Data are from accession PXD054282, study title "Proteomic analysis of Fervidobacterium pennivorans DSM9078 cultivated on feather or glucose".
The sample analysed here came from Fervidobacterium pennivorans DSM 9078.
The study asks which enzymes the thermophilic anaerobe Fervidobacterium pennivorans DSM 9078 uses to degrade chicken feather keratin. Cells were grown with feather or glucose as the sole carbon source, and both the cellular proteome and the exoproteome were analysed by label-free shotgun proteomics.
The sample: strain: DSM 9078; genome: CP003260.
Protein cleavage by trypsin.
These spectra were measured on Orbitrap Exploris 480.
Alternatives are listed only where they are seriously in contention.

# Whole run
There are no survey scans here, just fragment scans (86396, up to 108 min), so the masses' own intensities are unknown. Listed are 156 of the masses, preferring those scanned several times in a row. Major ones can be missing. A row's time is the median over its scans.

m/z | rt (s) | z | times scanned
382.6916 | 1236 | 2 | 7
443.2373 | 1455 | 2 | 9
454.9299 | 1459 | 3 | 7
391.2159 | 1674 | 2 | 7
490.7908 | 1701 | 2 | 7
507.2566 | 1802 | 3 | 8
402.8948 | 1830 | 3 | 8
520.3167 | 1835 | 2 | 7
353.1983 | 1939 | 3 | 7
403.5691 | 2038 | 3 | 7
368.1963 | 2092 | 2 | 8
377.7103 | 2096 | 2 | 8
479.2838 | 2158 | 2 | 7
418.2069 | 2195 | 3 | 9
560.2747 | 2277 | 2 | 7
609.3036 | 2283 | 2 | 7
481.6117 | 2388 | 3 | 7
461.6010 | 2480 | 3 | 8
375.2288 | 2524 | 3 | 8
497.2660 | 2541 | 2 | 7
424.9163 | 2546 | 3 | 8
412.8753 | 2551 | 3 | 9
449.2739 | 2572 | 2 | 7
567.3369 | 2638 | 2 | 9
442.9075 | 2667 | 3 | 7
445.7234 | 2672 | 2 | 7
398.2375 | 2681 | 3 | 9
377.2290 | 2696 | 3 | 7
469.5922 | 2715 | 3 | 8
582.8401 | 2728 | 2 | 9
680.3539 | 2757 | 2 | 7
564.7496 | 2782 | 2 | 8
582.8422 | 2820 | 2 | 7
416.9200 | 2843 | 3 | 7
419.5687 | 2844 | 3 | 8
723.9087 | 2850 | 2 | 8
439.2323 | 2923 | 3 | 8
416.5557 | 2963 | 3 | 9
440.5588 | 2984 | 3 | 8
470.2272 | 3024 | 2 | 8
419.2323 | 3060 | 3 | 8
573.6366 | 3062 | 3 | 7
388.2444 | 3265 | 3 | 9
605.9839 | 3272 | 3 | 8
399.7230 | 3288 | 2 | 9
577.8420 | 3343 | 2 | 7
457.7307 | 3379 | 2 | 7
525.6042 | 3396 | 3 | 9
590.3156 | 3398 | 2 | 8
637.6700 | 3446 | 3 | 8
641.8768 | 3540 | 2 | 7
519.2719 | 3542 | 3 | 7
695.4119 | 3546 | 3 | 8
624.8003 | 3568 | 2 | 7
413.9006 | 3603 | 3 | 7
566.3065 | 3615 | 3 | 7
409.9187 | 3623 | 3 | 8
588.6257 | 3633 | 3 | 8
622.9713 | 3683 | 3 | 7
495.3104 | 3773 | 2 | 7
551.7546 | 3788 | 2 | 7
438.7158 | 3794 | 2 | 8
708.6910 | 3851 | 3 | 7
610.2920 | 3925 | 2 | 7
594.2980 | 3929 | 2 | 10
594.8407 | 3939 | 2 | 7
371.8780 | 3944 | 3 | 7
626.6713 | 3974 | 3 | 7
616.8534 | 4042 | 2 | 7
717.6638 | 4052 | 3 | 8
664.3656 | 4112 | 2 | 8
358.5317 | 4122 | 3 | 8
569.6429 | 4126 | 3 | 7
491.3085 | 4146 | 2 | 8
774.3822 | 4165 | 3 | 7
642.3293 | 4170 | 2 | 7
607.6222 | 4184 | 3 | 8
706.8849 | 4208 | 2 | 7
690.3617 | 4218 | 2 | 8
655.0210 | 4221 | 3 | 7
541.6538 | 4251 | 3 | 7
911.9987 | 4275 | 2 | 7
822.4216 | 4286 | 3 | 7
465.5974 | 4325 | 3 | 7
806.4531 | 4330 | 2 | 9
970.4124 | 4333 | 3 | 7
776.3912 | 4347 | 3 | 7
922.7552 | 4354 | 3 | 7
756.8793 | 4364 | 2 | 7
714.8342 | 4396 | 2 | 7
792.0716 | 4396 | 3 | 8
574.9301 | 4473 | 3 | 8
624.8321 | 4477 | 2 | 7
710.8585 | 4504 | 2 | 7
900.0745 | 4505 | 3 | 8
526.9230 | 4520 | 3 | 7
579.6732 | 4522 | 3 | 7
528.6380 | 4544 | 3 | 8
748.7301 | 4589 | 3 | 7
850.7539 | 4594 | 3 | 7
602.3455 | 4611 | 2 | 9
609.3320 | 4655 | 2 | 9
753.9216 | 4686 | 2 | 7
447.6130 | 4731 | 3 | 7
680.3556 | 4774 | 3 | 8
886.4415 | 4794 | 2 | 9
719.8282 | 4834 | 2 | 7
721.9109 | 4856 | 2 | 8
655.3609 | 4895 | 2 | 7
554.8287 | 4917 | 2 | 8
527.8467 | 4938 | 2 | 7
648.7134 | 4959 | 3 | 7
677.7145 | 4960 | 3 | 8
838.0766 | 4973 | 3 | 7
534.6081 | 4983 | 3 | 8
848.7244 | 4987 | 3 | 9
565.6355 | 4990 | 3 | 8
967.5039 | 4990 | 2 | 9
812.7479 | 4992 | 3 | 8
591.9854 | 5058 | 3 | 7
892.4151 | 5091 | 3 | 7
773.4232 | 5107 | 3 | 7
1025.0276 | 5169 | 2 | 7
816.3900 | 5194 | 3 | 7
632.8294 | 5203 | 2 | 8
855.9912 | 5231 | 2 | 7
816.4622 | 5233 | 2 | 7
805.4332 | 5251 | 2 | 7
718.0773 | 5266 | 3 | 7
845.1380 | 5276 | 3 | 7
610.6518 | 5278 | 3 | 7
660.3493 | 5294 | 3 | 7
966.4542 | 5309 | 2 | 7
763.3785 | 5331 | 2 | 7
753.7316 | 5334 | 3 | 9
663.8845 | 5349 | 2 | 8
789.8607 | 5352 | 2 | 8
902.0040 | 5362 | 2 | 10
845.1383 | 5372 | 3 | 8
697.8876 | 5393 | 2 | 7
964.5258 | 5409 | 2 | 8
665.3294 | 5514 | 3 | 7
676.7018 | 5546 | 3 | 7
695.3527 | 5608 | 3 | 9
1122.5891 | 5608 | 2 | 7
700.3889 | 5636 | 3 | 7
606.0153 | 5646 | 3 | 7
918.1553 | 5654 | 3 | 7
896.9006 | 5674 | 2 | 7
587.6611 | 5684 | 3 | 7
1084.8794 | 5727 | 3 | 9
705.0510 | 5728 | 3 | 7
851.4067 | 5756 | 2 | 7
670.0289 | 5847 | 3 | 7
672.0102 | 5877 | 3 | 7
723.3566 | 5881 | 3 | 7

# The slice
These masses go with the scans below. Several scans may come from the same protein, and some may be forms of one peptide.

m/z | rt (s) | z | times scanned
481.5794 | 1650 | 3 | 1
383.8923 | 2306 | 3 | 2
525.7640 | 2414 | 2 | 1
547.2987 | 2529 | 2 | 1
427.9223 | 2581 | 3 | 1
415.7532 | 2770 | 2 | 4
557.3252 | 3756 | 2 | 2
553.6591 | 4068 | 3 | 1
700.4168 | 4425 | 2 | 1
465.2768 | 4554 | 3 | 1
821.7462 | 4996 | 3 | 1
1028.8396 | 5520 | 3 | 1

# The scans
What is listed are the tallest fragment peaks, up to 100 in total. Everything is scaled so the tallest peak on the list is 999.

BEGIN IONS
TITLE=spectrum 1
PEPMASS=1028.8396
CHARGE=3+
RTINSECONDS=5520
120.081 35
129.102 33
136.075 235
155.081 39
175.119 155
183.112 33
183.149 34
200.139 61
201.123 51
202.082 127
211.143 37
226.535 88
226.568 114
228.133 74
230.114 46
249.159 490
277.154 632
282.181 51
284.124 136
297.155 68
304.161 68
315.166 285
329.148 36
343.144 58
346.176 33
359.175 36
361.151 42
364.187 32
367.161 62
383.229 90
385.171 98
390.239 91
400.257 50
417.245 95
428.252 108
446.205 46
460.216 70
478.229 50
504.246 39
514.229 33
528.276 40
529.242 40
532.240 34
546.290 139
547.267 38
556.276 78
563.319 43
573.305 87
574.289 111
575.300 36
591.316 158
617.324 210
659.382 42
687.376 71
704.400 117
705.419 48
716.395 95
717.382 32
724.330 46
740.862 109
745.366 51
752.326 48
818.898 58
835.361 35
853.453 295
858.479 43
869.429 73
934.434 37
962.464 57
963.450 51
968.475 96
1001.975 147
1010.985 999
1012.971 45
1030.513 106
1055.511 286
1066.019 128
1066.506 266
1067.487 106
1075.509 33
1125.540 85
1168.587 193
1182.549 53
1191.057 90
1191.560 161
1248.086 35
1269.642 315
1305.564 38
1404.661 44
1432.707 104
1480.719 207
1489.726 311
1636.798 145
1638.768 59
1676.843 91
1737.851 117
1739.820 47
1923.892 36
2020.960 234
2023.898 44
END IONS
Call: IYISNIMTQPGETFGYTLSDHVAEIER
ID confidence: 99%
Fragment ions:
120.081,immonium F
136.075,immonium Y
155.081,int(PG)
175.119,y1
183.112,int(IS-H2O)
200.139,int(NI-CO)
201.123,int(IS)
202.082,int(SN)
228.133,int(NI)
230.114,int(TQ)
249.159,a2
277.154,b2
284.124,int(PGE)
297.155,int(ISN-H2O)
304.161,y2
315.166,int(ISN)
343.144,int(MTQ-H2O)
346.176,int(YIS-H2O)
359.175,int(NIM)
361.151,int(MTQ)
364.187,int(YIS)
385.171,int(PGET)
390.239,b3
417.245,y3
428.252,int(ISNI)
446.205,int(SNIM)
478.229,int(YISN)
528.276,y4-H2O
532.240,int(PGETF)
546.290,y4
563.319,a5
573.305,b5-H2O
574.289,b5-NH3
591.316,b5
617.324,y5
687.376,b6-NH3
704.400,b6
716.395,y6
745.366,y13++
818.898,y14++
853.453,y7
869.429,y15++
962.464,y17++
968.475,y8
1001.975,y18-H2O++
1010.985,y18++
1055.511,y9
1066.019,y19-H2O++
1066.506,y19-NH3++
1125.540,y20++
1168.587,y10
1182.549,y21-NH3++
1191.057,y21++
1191.560,y21++ 13C
1269.642,y11
1404.661,y25++
1432.707,y12
1489.726,y13
1636.798,y14
1737.851,y15
1923.892,y17
2020.960,y18

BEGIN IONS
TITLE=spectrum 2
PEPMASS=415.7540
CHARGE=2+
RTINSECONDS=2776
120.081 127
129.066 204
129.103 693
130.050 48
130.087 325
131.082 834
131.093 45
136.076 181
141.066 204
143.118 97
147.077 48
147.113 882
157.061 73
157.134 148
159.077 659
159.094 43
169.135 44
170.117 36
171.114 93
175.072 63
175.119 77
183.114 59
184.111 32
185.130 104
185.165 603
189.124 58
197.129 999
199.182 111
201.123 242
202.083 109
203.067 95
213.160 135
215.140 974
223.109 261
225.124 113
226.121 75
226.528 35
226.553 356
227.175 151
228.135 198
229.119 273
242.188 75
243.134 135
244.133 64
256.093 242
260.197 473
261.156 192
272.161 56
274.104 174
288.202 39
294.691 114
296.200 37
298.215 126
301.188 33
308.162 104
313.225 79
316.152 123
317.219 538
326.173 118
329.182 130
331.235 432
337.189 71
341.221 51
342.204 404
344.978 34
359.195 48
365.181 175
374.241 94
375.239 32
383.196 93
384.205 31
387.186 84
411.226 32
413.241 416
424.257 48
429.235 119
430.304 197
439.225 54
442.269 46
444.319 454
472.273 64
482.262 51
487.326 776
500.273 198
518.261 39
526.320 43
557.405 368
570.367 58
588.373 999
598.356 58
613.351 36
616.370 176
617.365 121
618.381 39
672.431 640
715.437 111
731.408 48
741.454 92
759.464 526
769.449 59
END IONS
Call: ASDILAIK
ID confidence: 99%
Fragment ions:
129.103,y1-H2O
130.087,y1-NH3
131.082,a2
141.066,b2-H2O
147.113,y1
159.077,b2
242.188,y2-H2O
256.093,b3-H2O
260.197,y2
274.104,b3
298.215,int(ILA)
313.225,y3-H2O
316.152,int(SDI)
331.235,y3
342.204,int(DIL)
359.195,a4
387.186,b4
413.241,int(DILA)
429.235,int(SDIL)
444.319,y4
482.262,b5-H2O
500.273,b5
557.405,y5
672.431,y6
741.454,y7-H2O
759.464,y7
Further peaks fit a co-eluting peptide: EITGLGLK, charge 2, m/z 415.75; its peaks: b2 243.134, y3 317.219, y4 430.304, y5 487.326, y6 588.373

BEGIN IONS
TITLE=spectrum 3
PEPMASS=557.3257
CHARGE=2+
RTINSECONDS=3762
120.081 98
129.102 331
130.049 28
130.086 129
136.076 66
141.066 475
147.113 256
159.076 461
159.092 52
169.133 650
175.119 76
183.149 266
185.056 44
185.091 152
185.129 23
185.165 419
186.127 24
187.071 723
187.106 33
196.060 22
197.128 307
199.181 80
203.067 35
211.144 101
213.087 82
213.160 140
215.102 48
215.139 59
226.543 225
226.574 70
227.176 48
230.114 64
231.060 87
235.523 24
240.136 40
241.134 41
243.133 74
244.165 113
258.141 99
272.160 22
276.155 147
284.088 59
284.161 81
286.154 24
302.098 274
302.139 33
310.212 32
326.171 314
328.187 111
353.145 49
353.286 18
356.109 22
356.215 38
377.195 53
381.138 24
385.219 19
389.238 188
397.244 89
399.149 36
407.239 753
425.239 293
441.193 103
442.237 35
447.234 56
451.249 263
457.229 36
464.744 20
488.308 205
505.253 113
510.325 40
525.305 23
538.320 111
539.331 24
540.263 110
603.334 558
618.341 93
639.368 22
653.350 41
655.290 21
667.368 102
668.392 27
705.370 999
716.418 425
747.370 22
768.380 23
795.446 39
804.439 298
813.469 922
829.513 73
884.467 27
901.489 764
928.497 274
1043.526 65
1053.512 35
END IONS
Call: VLPVSLQMAR
ID confidence: 99%
Fragment ions:
175.119,y1
185.165,a2
213.160,b2
284.161,int(PVS)
310.212,b3
377.195,y3
397.244,int(LPVS)
451.249,y8++
505.253,y4
525.305,int(PVSLQ)
618.341,y5
705.370,y6
804.439,y7
884.467,y8-NH3
901.489,y8

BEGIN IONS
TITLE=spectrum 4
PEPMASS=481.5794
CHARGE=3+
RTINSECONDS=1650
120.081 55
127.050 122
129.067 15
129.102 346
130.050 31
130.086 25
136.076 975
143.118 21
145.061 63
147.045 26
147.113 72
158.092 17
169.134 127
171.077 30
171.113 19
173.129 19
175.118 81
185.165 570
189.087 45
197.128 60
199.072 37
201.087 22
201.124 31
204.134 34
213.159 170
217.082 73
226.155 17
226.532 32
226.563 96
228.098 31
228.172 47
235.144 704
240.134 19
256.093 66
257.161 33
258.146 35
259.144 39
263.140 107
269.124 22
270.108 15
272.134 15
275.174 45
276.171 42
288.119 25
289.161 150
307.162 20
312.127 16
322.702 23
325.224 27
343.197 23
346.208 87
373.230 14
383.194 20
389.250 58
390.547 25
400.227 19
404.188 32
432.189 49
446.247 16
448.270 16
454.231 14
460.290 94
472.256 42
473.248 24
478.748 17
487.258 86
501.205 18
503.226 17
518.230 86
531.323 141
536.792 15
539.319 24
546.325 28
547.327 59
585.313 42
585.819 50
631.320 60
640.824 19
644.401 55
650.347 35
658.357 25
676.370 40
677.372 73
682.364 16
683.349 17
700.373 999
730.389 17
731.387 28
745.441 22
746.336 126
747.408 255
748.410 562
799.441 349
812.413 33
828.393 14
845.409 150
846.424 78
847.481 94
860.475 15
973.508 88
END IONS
Call: GSEPVKVDINDNR
ID confidence: 90%
Fragment ions:
127.050,b2-H2O
145.061,b2
158.092,y1-NH3
175.118,y1
256.093,b3-H2O
272.134,y2-NH3
289.161,y2
307.162,y5-H2O++
390.547,y10+++
404.188,y3
478.748,y8-NH3++
487.258,y8++
501.205,y4-NH3
518.230,y4
536.792,y9++
585.313,y10++
585.819,y10++ 13C
631.320,y5
640.824,y11-H2O++
746.336,y6
812.413,b8
828.393,y7-NH3
845.409,y7
973.508,y8

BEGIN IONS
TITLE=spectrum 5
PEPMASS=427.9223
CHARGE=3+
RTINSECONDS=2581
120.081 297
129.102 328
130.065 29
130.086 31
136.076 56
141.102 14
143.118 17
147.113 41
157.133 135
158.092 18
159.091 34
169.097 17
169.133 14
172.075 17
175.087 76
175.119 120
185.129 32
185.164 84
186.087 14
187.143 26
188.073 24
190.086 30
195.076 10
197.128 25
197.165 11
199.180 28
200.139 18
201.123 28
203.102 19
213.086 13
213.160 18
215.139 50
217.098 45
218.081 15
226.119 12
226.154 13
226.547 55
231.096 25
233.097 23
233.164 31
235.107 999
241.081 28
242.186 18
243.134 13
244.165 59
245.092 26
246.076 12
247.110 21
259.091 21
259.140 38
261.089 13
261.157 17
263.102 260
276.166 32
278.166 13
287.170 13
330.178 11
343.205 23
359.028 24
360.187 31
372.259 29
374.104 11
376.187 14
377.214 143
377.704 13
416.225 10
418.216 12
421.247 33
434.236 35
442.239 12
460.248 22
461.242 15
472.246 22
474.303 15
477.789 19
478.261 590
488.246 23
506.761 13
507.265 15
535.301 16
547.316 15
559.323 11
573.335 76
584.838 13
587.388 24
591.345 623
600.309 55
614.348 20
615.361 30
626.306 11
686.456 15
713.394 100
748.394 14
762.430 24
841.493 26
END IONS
Call: IVDLKLQEPAR
ID confidence: 90%
Fragment ions:
158.092,y1-NH3
175.119,y1
185.164,a2
213.160,b2
343.205,y3
421.247,y7++
472.246,y4
477.789,y8++
535.301,y9++
584.838,y10++
600.309,y5
713.394,y6
841.493,y7
Further peaks fit a co-eluting peptide: DFLTTTR, charge 2, m/z 427.22; its peaks: b2 263.102, y2 276.166, b3 376.187, y3 377.214, y4 478.261, y5 591.345

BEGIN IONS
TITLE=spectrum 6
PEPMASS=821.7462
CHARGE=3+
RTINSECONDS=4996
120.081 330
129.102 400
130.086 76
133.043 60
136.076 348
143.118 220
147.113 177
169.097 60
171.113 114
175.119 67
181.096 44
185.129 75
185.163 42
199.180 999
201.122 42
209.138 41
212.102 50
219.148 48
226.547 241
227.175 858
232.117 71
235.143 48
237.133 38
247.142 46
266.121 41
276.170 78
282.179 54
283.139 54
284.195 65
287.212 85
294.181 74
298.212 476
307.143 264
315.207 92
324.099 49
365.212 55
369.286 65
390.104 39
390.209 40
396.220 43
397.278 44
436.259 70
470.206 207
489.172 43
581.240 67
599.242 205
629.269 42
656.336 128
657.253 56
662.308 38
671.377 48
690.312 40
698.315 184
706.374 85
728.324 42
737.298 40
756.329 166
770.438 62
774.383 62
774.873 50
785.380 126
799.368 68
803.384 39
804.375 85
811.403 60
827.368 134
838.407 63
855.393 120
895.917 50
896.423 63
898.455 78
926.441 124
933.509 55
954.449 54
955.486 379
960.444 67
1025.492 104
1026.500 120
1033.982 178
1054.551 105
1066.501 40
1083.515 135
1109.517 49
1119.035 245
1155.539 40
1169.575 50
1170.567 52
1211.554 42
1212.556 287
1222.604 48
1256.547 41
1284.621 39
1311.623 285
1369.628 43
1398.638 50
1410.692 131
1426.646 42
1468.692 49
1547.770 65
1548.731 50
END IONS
Call: LLAVFEDGAHVVGETNIVEYC(+57.02)K
ID confidence: 99%
Fragment ions:
120.081,immonium F
129.102,y1-H2O
130.086,y1-NH3
133.043,immonium C(cam)
136.076,immonium Y
143.118,int(AV-CO)
147.113,y1
171.113,int(AV)
185.129,int(LA)
199.180,a2
209.138,int(HV-CO)
219.148,int(VF-CO)
227.175,b2
237.133,int(HV)
247.142,int(VF)
284.195,int(LAV)
298.212,b3
307.143,y2
324.099,int(YC(+57.02))
369.286,a4
397.278,b4
470.206,y3
581.240,y4-H2O
599.242,y4
698.315,y5
774.383,y13++
811.403,y6
838.407,y15++
895.917,y16++
896.423,y16++ 13C
898.455,b9-H2O
960.444,y17++
1026.500,y8
1033.982,y18++
1083.515,y19++
1119.035,y20++
1155.539,y9
1212.556,y10
1311.623,y11
1410.692,y12
1547.770,y13
Further peaks fit a co-eluting peptide: FKNPAIVYMNNDVGLEGYAAFK, charge 3, m/z 821.08; its peaks: b2 276.170, y2 294.181, y6 656.336, y7 785.380, y9 955.486, y10 1054.551, y11 1169.575

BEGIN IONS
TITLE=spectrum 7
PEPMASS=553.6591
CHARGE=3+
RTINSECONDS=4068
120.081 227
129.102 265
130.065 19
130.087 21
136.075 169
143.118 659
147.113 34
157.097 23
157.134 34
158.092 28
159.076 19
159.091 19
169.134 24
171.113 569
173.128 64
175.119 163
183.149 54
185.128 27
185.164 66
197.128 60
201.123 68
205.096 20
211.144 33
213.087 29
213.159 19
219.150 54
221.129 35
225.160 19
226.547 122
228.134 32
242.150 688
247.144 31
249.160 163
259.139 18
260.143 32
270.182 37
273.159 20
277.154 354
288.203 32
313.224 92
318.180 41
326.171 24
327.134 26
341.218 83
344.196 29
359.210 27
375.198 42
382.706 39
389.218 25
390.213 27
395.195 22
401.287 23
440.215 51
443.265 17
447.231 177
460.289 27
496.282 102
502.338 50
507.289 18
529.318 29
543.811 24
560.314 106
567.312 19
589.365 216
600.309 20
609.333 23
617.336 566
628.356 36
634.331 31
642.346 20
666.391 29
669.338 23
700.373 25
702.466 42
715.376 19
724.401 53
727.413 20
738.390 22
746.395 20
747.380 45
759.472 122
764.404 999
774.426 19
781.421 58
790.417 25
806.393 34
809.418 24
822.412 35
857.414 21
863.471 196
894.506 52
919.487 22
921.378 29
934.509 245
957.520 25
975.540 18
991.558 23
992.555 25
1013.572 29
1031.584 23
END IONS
Call: MKVVAVGGGTGLSTLLR
ID confidence: 90%
Fragment ions:
158.092,y1-NH3
175.119,y1
221.129,b4-NH3++
260.143,b2
288.203,y2
359.210,b3
401.287,y3
502.338,y4
507.289,y11-H2O++
529.318,b5
589.365,y5
759.472,y7
957.520,b11
1013.572,y11-H2O
1031.584,y11
Further peaks fit a co-eluting peptide: GIAVFGLGNTR, charge 2, m/z 552.81; its peaks: b2 171.113, b3 242.150, b4 341.218, y3 390.213, y4 447.231, y5 560.314, y6 617.336, y7 764.404, y8 863.471, y9 934.509

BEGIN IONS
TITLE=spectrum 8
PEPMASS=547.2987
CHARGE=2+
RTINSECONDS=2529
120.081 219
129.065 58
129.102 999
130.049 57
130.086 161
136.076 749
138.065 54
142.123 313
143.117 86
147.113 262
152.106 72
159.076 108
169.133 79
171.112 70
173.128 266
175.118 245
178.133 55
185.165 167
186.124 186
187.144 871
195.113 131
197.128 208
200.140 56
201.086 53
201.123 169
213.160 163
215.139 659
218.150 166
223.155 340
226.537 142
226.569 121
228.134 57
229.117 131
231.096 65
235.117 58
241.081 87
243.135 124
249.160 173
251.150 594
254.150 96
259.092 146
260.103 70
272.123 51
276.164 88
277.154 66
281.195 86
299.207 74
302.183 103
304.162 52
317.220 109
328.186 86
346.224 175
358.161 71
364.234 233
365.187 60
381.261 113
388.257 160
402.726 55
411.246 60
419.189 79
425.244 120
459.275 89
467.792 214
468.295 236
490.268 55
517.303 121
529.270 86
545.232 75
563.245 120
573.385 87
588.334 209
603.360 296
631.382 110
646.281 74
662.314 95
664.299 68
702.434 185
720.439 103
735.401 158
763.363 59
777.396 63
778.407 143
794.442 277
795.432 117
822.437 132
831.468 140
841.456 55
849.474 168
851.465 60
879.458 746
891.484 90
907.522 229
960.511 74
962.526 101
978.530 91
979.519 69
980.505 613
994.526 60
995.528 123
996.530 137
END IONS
Call: ITGSFAEAVAK
ID confidence: 99%
Fragment ions:
120.081,immonium F
129.102,y1-H2O
130.086,y1-NH3
147.113,y1
187.144,a2
197.128,b2-H2O
200.140,y2-H2O
201.123,y2-NH3
215.139,b2
218.150,y2
254.150,b3-H2O
272.123,int(AEA)
299.207,y3-H2O
317.220,y3
388.257,y4
517.303,y5
588.334,y6
735.401,y7
822.437,y8
879.458,y9
980.505,y10

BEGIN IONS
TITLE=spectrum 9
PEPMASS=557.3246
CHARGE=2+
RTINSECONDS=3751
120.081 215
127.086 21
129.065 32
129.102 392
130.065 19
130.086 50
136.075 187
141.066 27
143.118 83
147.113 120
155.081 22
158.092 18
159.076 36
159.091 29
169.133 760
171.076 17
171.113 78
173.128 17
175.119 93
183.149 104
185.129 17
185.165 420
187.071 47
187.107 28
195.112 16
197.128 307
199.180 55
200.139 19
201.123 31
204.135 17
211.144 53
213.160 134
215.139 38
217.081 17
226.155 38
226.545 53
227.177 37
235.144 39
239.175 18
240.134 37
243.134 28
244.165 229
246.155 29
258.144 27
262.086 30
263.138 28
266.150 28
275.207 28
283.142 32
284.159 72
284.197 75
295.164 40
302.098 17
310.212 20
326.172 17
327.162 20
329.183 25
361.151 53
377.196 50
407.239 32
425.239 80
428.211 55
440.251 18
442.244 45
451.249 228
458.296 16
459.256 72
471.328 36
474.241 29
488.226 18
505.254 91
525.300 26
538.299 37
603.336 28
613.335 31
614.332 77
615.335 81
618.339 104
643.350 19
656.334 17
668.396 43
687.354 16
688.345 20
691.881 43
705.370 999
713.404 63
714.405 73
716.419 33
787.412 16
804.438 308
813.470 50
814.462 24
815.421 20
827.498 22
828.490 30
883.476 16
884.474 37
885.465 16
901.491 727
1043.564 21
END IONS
Same precursor as scan 3 and at about the same time. The peaks in common include scan 3's y1, y3, y4, y5, y6, y7, y8 and y8++.
Call: VLPVSLQMAR
ID confidence: 99%
Fragment ions:
158.092,y1-NH3
169.133,int(PV-CO)
173.128,int(SL-CO)
175.119,y1
183.149,int(LP-CO)
185.165,a2
187.107,int(VS)
197.128,int(PV)
201.123,int(SL)
211.144,int(LP)
213.160,b2
246.155,y2
266.150,int(PVS-H2O)
284.159,int(PVS)
310.212,b3
329.183,int(SLQ)
377.196,y3
442.244,y8-H2O++
451.249,y8++
488.226,y4-NH3
505.254,y4
525.300,int(PVSLQ)
618.339,y5
687.354,y6-H2O
688.345,y6-NH3
705.370,y6
787.412,y7-NH3
804.438,y7
883.476,y8-H2O
901.491,y8

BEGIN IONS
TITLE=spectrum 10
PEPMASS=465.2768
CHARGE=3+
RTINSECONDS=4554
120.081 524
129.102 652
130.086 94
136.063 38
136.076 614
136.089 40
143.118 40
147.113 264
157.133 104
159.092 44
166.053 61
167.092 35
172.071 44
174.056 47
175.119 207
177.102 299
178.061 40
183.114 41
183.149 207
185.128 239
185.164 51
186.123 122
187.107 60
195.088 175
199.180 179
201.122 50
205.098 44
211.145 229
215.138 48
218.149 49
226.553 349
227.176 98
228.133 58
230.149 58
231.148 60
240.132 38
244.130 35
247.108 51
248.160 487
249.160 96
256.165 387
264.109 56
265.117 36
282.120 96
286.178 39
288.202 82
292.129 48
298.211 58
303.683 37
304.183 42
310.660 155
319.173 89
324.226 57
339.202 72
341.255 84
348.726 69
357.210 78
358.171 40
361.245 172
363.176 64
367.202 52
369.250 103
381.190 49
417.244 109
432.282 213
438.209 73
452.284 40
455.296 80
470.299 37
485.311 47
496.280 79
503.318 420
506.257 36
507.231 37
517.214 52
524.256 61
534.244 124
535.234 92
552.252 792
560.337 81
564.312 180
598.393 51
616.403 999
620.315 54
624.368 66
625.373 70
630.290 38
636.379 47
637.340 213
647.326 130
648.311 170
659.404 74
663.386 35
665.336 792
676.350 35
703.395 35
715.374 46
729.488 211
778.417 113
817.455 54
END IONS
Call: GHSVGNIILAALTK
ID confidence: 99%
Fragment ions:
129.102,y1-H2O
130.086,y1-NH3
147.113,y1
157.133,int(LA-CO)
167.092,a2
172.071,int(GN)
185.128,int(LA)
187.107,int(SV)
195.088,b2
199.180,int(II-CO)
215.138,int(LT)
227.176,int(II)
228.133,int(NI)
230.149,y2-H2O
244.130,int(SVG)
248.160,y2
256.165,int(LAA)
264.109,b3-H2O
282.120,b3
286.178,int(ALT)
298.211,int(ILA)
357.210,int(AALT)
358.171,int(SVGN)
361.245,y3
363.176,b4-H2O
369.250,int(ILAA)
381.190,b4
432.282,y4
438.209,b5
470.299,y9-NH3++
485.311,y5-H2O
503.318,y5
524.256,a6
534.244,b6-H2O
552.252,b6
598.393,y6-H2O
616.403,y6
637.340,a7
647.326,b7-H2O
648.311,b7-NH3
665.336,b7
729.488,y7
778.417,b8

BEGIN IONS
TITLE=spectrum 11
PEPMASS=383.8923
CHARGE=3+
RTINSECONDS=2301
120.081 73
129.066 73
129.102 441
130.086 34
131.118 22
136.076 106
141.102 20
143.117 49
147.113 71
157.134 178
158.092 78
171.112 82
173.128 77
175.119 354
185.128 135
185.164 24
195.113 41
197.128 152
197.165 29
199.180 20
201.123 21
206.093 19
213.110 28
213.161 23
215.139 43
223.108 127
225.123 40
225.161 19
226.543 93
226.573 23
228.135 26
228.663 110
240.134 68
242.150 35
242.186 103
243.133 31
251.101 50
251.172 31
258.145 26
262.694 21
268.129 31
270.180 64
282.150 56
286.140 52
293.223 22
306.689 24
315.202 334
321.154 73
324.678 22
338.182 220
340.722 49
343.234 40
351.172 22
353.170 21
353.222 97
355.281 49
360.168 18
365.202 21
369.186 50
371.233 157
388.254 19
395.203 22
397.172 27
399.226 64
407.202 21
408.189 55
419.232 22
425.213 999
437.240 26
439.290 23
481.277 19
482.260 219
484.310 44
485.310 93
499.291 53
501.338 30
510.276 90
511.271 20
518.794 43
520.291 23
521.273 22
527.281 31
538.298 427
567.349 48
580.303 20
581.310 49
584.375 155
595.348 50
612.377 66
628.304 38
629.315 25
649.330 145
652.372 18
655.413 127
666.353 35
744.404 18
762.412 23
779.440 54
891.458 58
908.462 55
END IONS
Call: LKELQISYR
ID confidence: 99%
Fragment ions:
136.076,immonium Y
158.092,y1-NH3
173.128,int(IS-CO)
175.119,y1
201.123,int(IS)
213.110,y3++
215.139,int(EL-CO)
223.108,int(SY-CO)
225.123,int(EL-H2O)
225.161,b2-NH3
240.134,int(KE-H2O)
242.150,int(LQ)
242.186,b2
243.133,int(EL)
251.101,int(SY)
258.145,int(KE)
306.689,b5++
321.154,y2-NH3
324.678,y5-H2O++
338.182,y2
343.234,a3
353.222,b3-H2O
371.233,b3
407.202,y3-H2O
408.189,y3-NH3
425.213,y3
484.310,b4
499.291,int(KELQ)
510.276,y8-NH3++
518.794,y8++
520.291,y4-H2O
521.273,y4-NH3
538.298,y4
595.348,b5-NH3
612.377,b5
649.330,y5-NH3
666.353,y5
762.412,y6-NH3
779.440,y6
891.458,y7-NH3
Further peaks fit a co-eluting peptide: IAVGIPAK, charge 2, m/z 384.75; its peaks: y1 147.113, b2 185.128, y3 315.202, y5 485.310, y6 584.375, y7 655.413

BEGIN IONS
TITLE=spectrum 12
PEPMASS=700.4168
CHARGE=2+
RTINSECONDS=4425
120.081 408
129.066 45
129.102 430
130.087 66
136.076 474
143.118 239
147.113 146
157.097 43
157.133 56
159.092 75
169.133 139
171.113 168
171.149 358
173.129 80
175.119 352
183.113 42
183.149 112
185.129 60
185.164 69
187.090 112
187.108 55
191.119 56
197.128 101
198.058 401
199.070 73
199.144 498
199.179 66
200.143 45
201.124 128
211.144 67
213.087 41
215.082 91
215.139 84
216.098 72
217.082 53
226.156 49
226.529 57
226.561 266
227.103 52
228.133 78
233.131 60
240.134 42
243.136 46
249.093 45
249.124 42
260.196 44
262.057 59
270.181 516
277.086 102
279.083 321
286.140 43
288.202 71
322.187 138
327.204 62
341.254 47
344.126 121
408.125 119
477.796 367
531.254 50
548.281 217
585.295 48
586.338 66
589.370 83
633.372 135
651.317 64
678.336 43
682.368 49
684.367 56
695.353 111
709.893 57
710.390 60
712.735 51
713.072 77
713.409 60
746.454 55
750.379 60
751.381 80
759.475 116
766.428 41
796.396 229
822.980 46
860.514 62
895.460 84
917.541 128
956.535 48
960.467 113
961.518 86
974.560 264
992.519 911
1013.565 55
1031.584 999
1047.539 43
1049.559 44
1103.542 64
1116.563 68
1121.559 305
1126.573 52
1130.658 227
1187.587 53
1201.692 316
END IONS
Against scan 7, the neutral mass is about 259.14 Da lighter. The peaks in common include that scan's y1, y2, y5, y7 and y11. Shifted by that mass: scan 7's b5 to 270.181 (b3 here).
Call: VVAVGGGTGLSTLLR
ID confidence: 99%
Fragment ions:
171.149,a2
175.119,y1
199.144,b2
216.098,int(GGT)
228.133,int(AVG)
270.181,b3
288.202,y2
327.204,int(VAVG)
589.370,y5
759.475,y7
860.514,y8
917.541,y9
974.560,y10
1013.565,y11-H2O
1031.584,y11
1130.658,y12
1201.692,y13

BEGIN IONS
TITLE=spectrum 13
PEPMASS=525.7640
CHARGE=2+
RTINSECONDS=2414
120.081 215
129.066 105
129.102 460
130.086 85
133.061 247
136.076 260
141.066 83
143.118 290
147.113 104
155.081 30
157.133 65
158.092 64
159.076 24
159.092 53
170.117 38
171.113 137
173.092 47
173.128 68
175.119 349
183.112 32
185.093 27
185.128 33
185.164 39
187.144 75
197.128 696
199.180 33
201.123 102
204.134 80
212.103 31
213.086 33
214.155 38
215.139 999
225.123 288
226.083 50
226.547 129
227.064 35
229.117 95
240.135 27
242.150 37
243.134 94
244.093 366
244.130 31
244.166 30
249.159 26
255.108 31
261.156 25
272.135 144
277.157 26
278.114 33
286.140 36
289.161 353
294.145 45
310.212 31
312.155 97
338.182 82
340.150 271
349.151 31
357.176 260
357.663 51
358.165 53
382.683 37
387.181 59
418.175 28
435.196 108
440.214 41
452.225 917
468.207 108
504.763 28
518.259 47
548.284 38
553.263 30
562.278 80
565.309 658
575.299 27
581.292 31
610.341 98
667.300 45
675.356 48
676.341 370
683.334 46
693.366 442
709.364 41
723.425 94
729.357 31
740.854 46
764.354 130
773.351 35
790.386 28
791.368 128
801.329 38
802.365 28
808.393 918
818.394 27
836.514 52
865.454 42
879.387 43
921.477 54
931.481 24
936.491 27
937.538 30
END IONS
Call: ELDQLYNR
ID confidence: 50%
Close rivals: EIDQLYNR (prob. 50%)
I/L variants: identical fragment masses.
Fragment ions for the first candidate:
136.076,immonium Y
158.092,y1-NH3
175.119,y1
201.123,int(LD-CO)
214.155,int(QL-CO)
215.139,a2
225.123,b2-H2O
229.117,int(LD)
242.150,int(QL)
243.134,b2
244.093,int(DQ)
272.135,y2-NH3
278.114,int(YN)
289.161,y2
340.150,b3-H2O
357.176,int(LDQ)
435.196,y3-NH3
452.225,y3
468.207,b4-H2O
548.284,y4-NH3
565.309,y4
581.292,b5-H2O
676.341,y5-NH3
693.366,y5
790.386,y6-H2O
791.368,y6-NH3
808.393,y6
921.477,y7

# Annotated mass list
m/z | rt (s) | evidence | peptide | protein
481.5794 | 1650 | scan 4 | GSEPVKVDINDNR | Putative gluconeogenesis factor (H9UDE7)
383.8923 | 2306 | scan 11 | LKELQISYR | Cell division protein ZapA (H9UDE4)
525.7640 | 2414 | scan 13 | ELDQLYNR (I or L uncertain) | Cell division protein ZapA (H9UDE4)
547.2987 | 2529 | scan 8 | ITGSFAEAVAK | Putative gluconeogenesis factor (H9UDE7)
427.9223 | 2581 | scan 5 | IVDLKLQEPAR | Putative gluconeogenesis factor (H9UDE7)
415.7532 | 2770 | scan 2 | ASDILAIK | Putative gluconeogenesis factor (H9UDE7)
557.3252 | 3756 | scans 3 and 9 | VLPVSLQMAR | Putative gluconeogenesis factor (H9UDE7)
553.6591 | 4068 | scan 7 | MKVVAVGGGTGLSTLLR | Putative gluconeogenesis factor (H9UDE7)
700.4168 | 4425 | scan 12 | VVAVGGGTGLSTLLR | Putative gluconeogenesis factor (H9UDE7)
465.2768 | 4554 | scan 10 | GHSVGNIILAALTK | Putative gluconeogenesis factor (H9UDE7)
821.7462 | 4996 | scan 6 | LLAVFEDGAHVVGETNIVEYC(+57.02)K | Putative gluconeogenesis factor (H9UDE7)
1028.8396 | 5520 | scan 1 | IYISNIMTQPGETFGYTLSDHVAEIER | Putative gluconeogenesis factor (H9UDE7)

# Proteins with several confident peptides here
- Scans 1, 2, 3, 4, 5, 6, 7, 8, 9, 10 and 12: 10 peptides of Putative gluconeogenesis factor (Ferpe_1471, H9UDE7). These scans cover residues 1-17, 83-115, 118-149, 155-165, 212-238 and 266-278 of its 329 residues.
- Scans 11 and 13: 2 peptides of Cell division protein ZapA (Ferpe_1468, H9UDE4). These scans cover residues 31-39 and 68-75 of its 84 residues.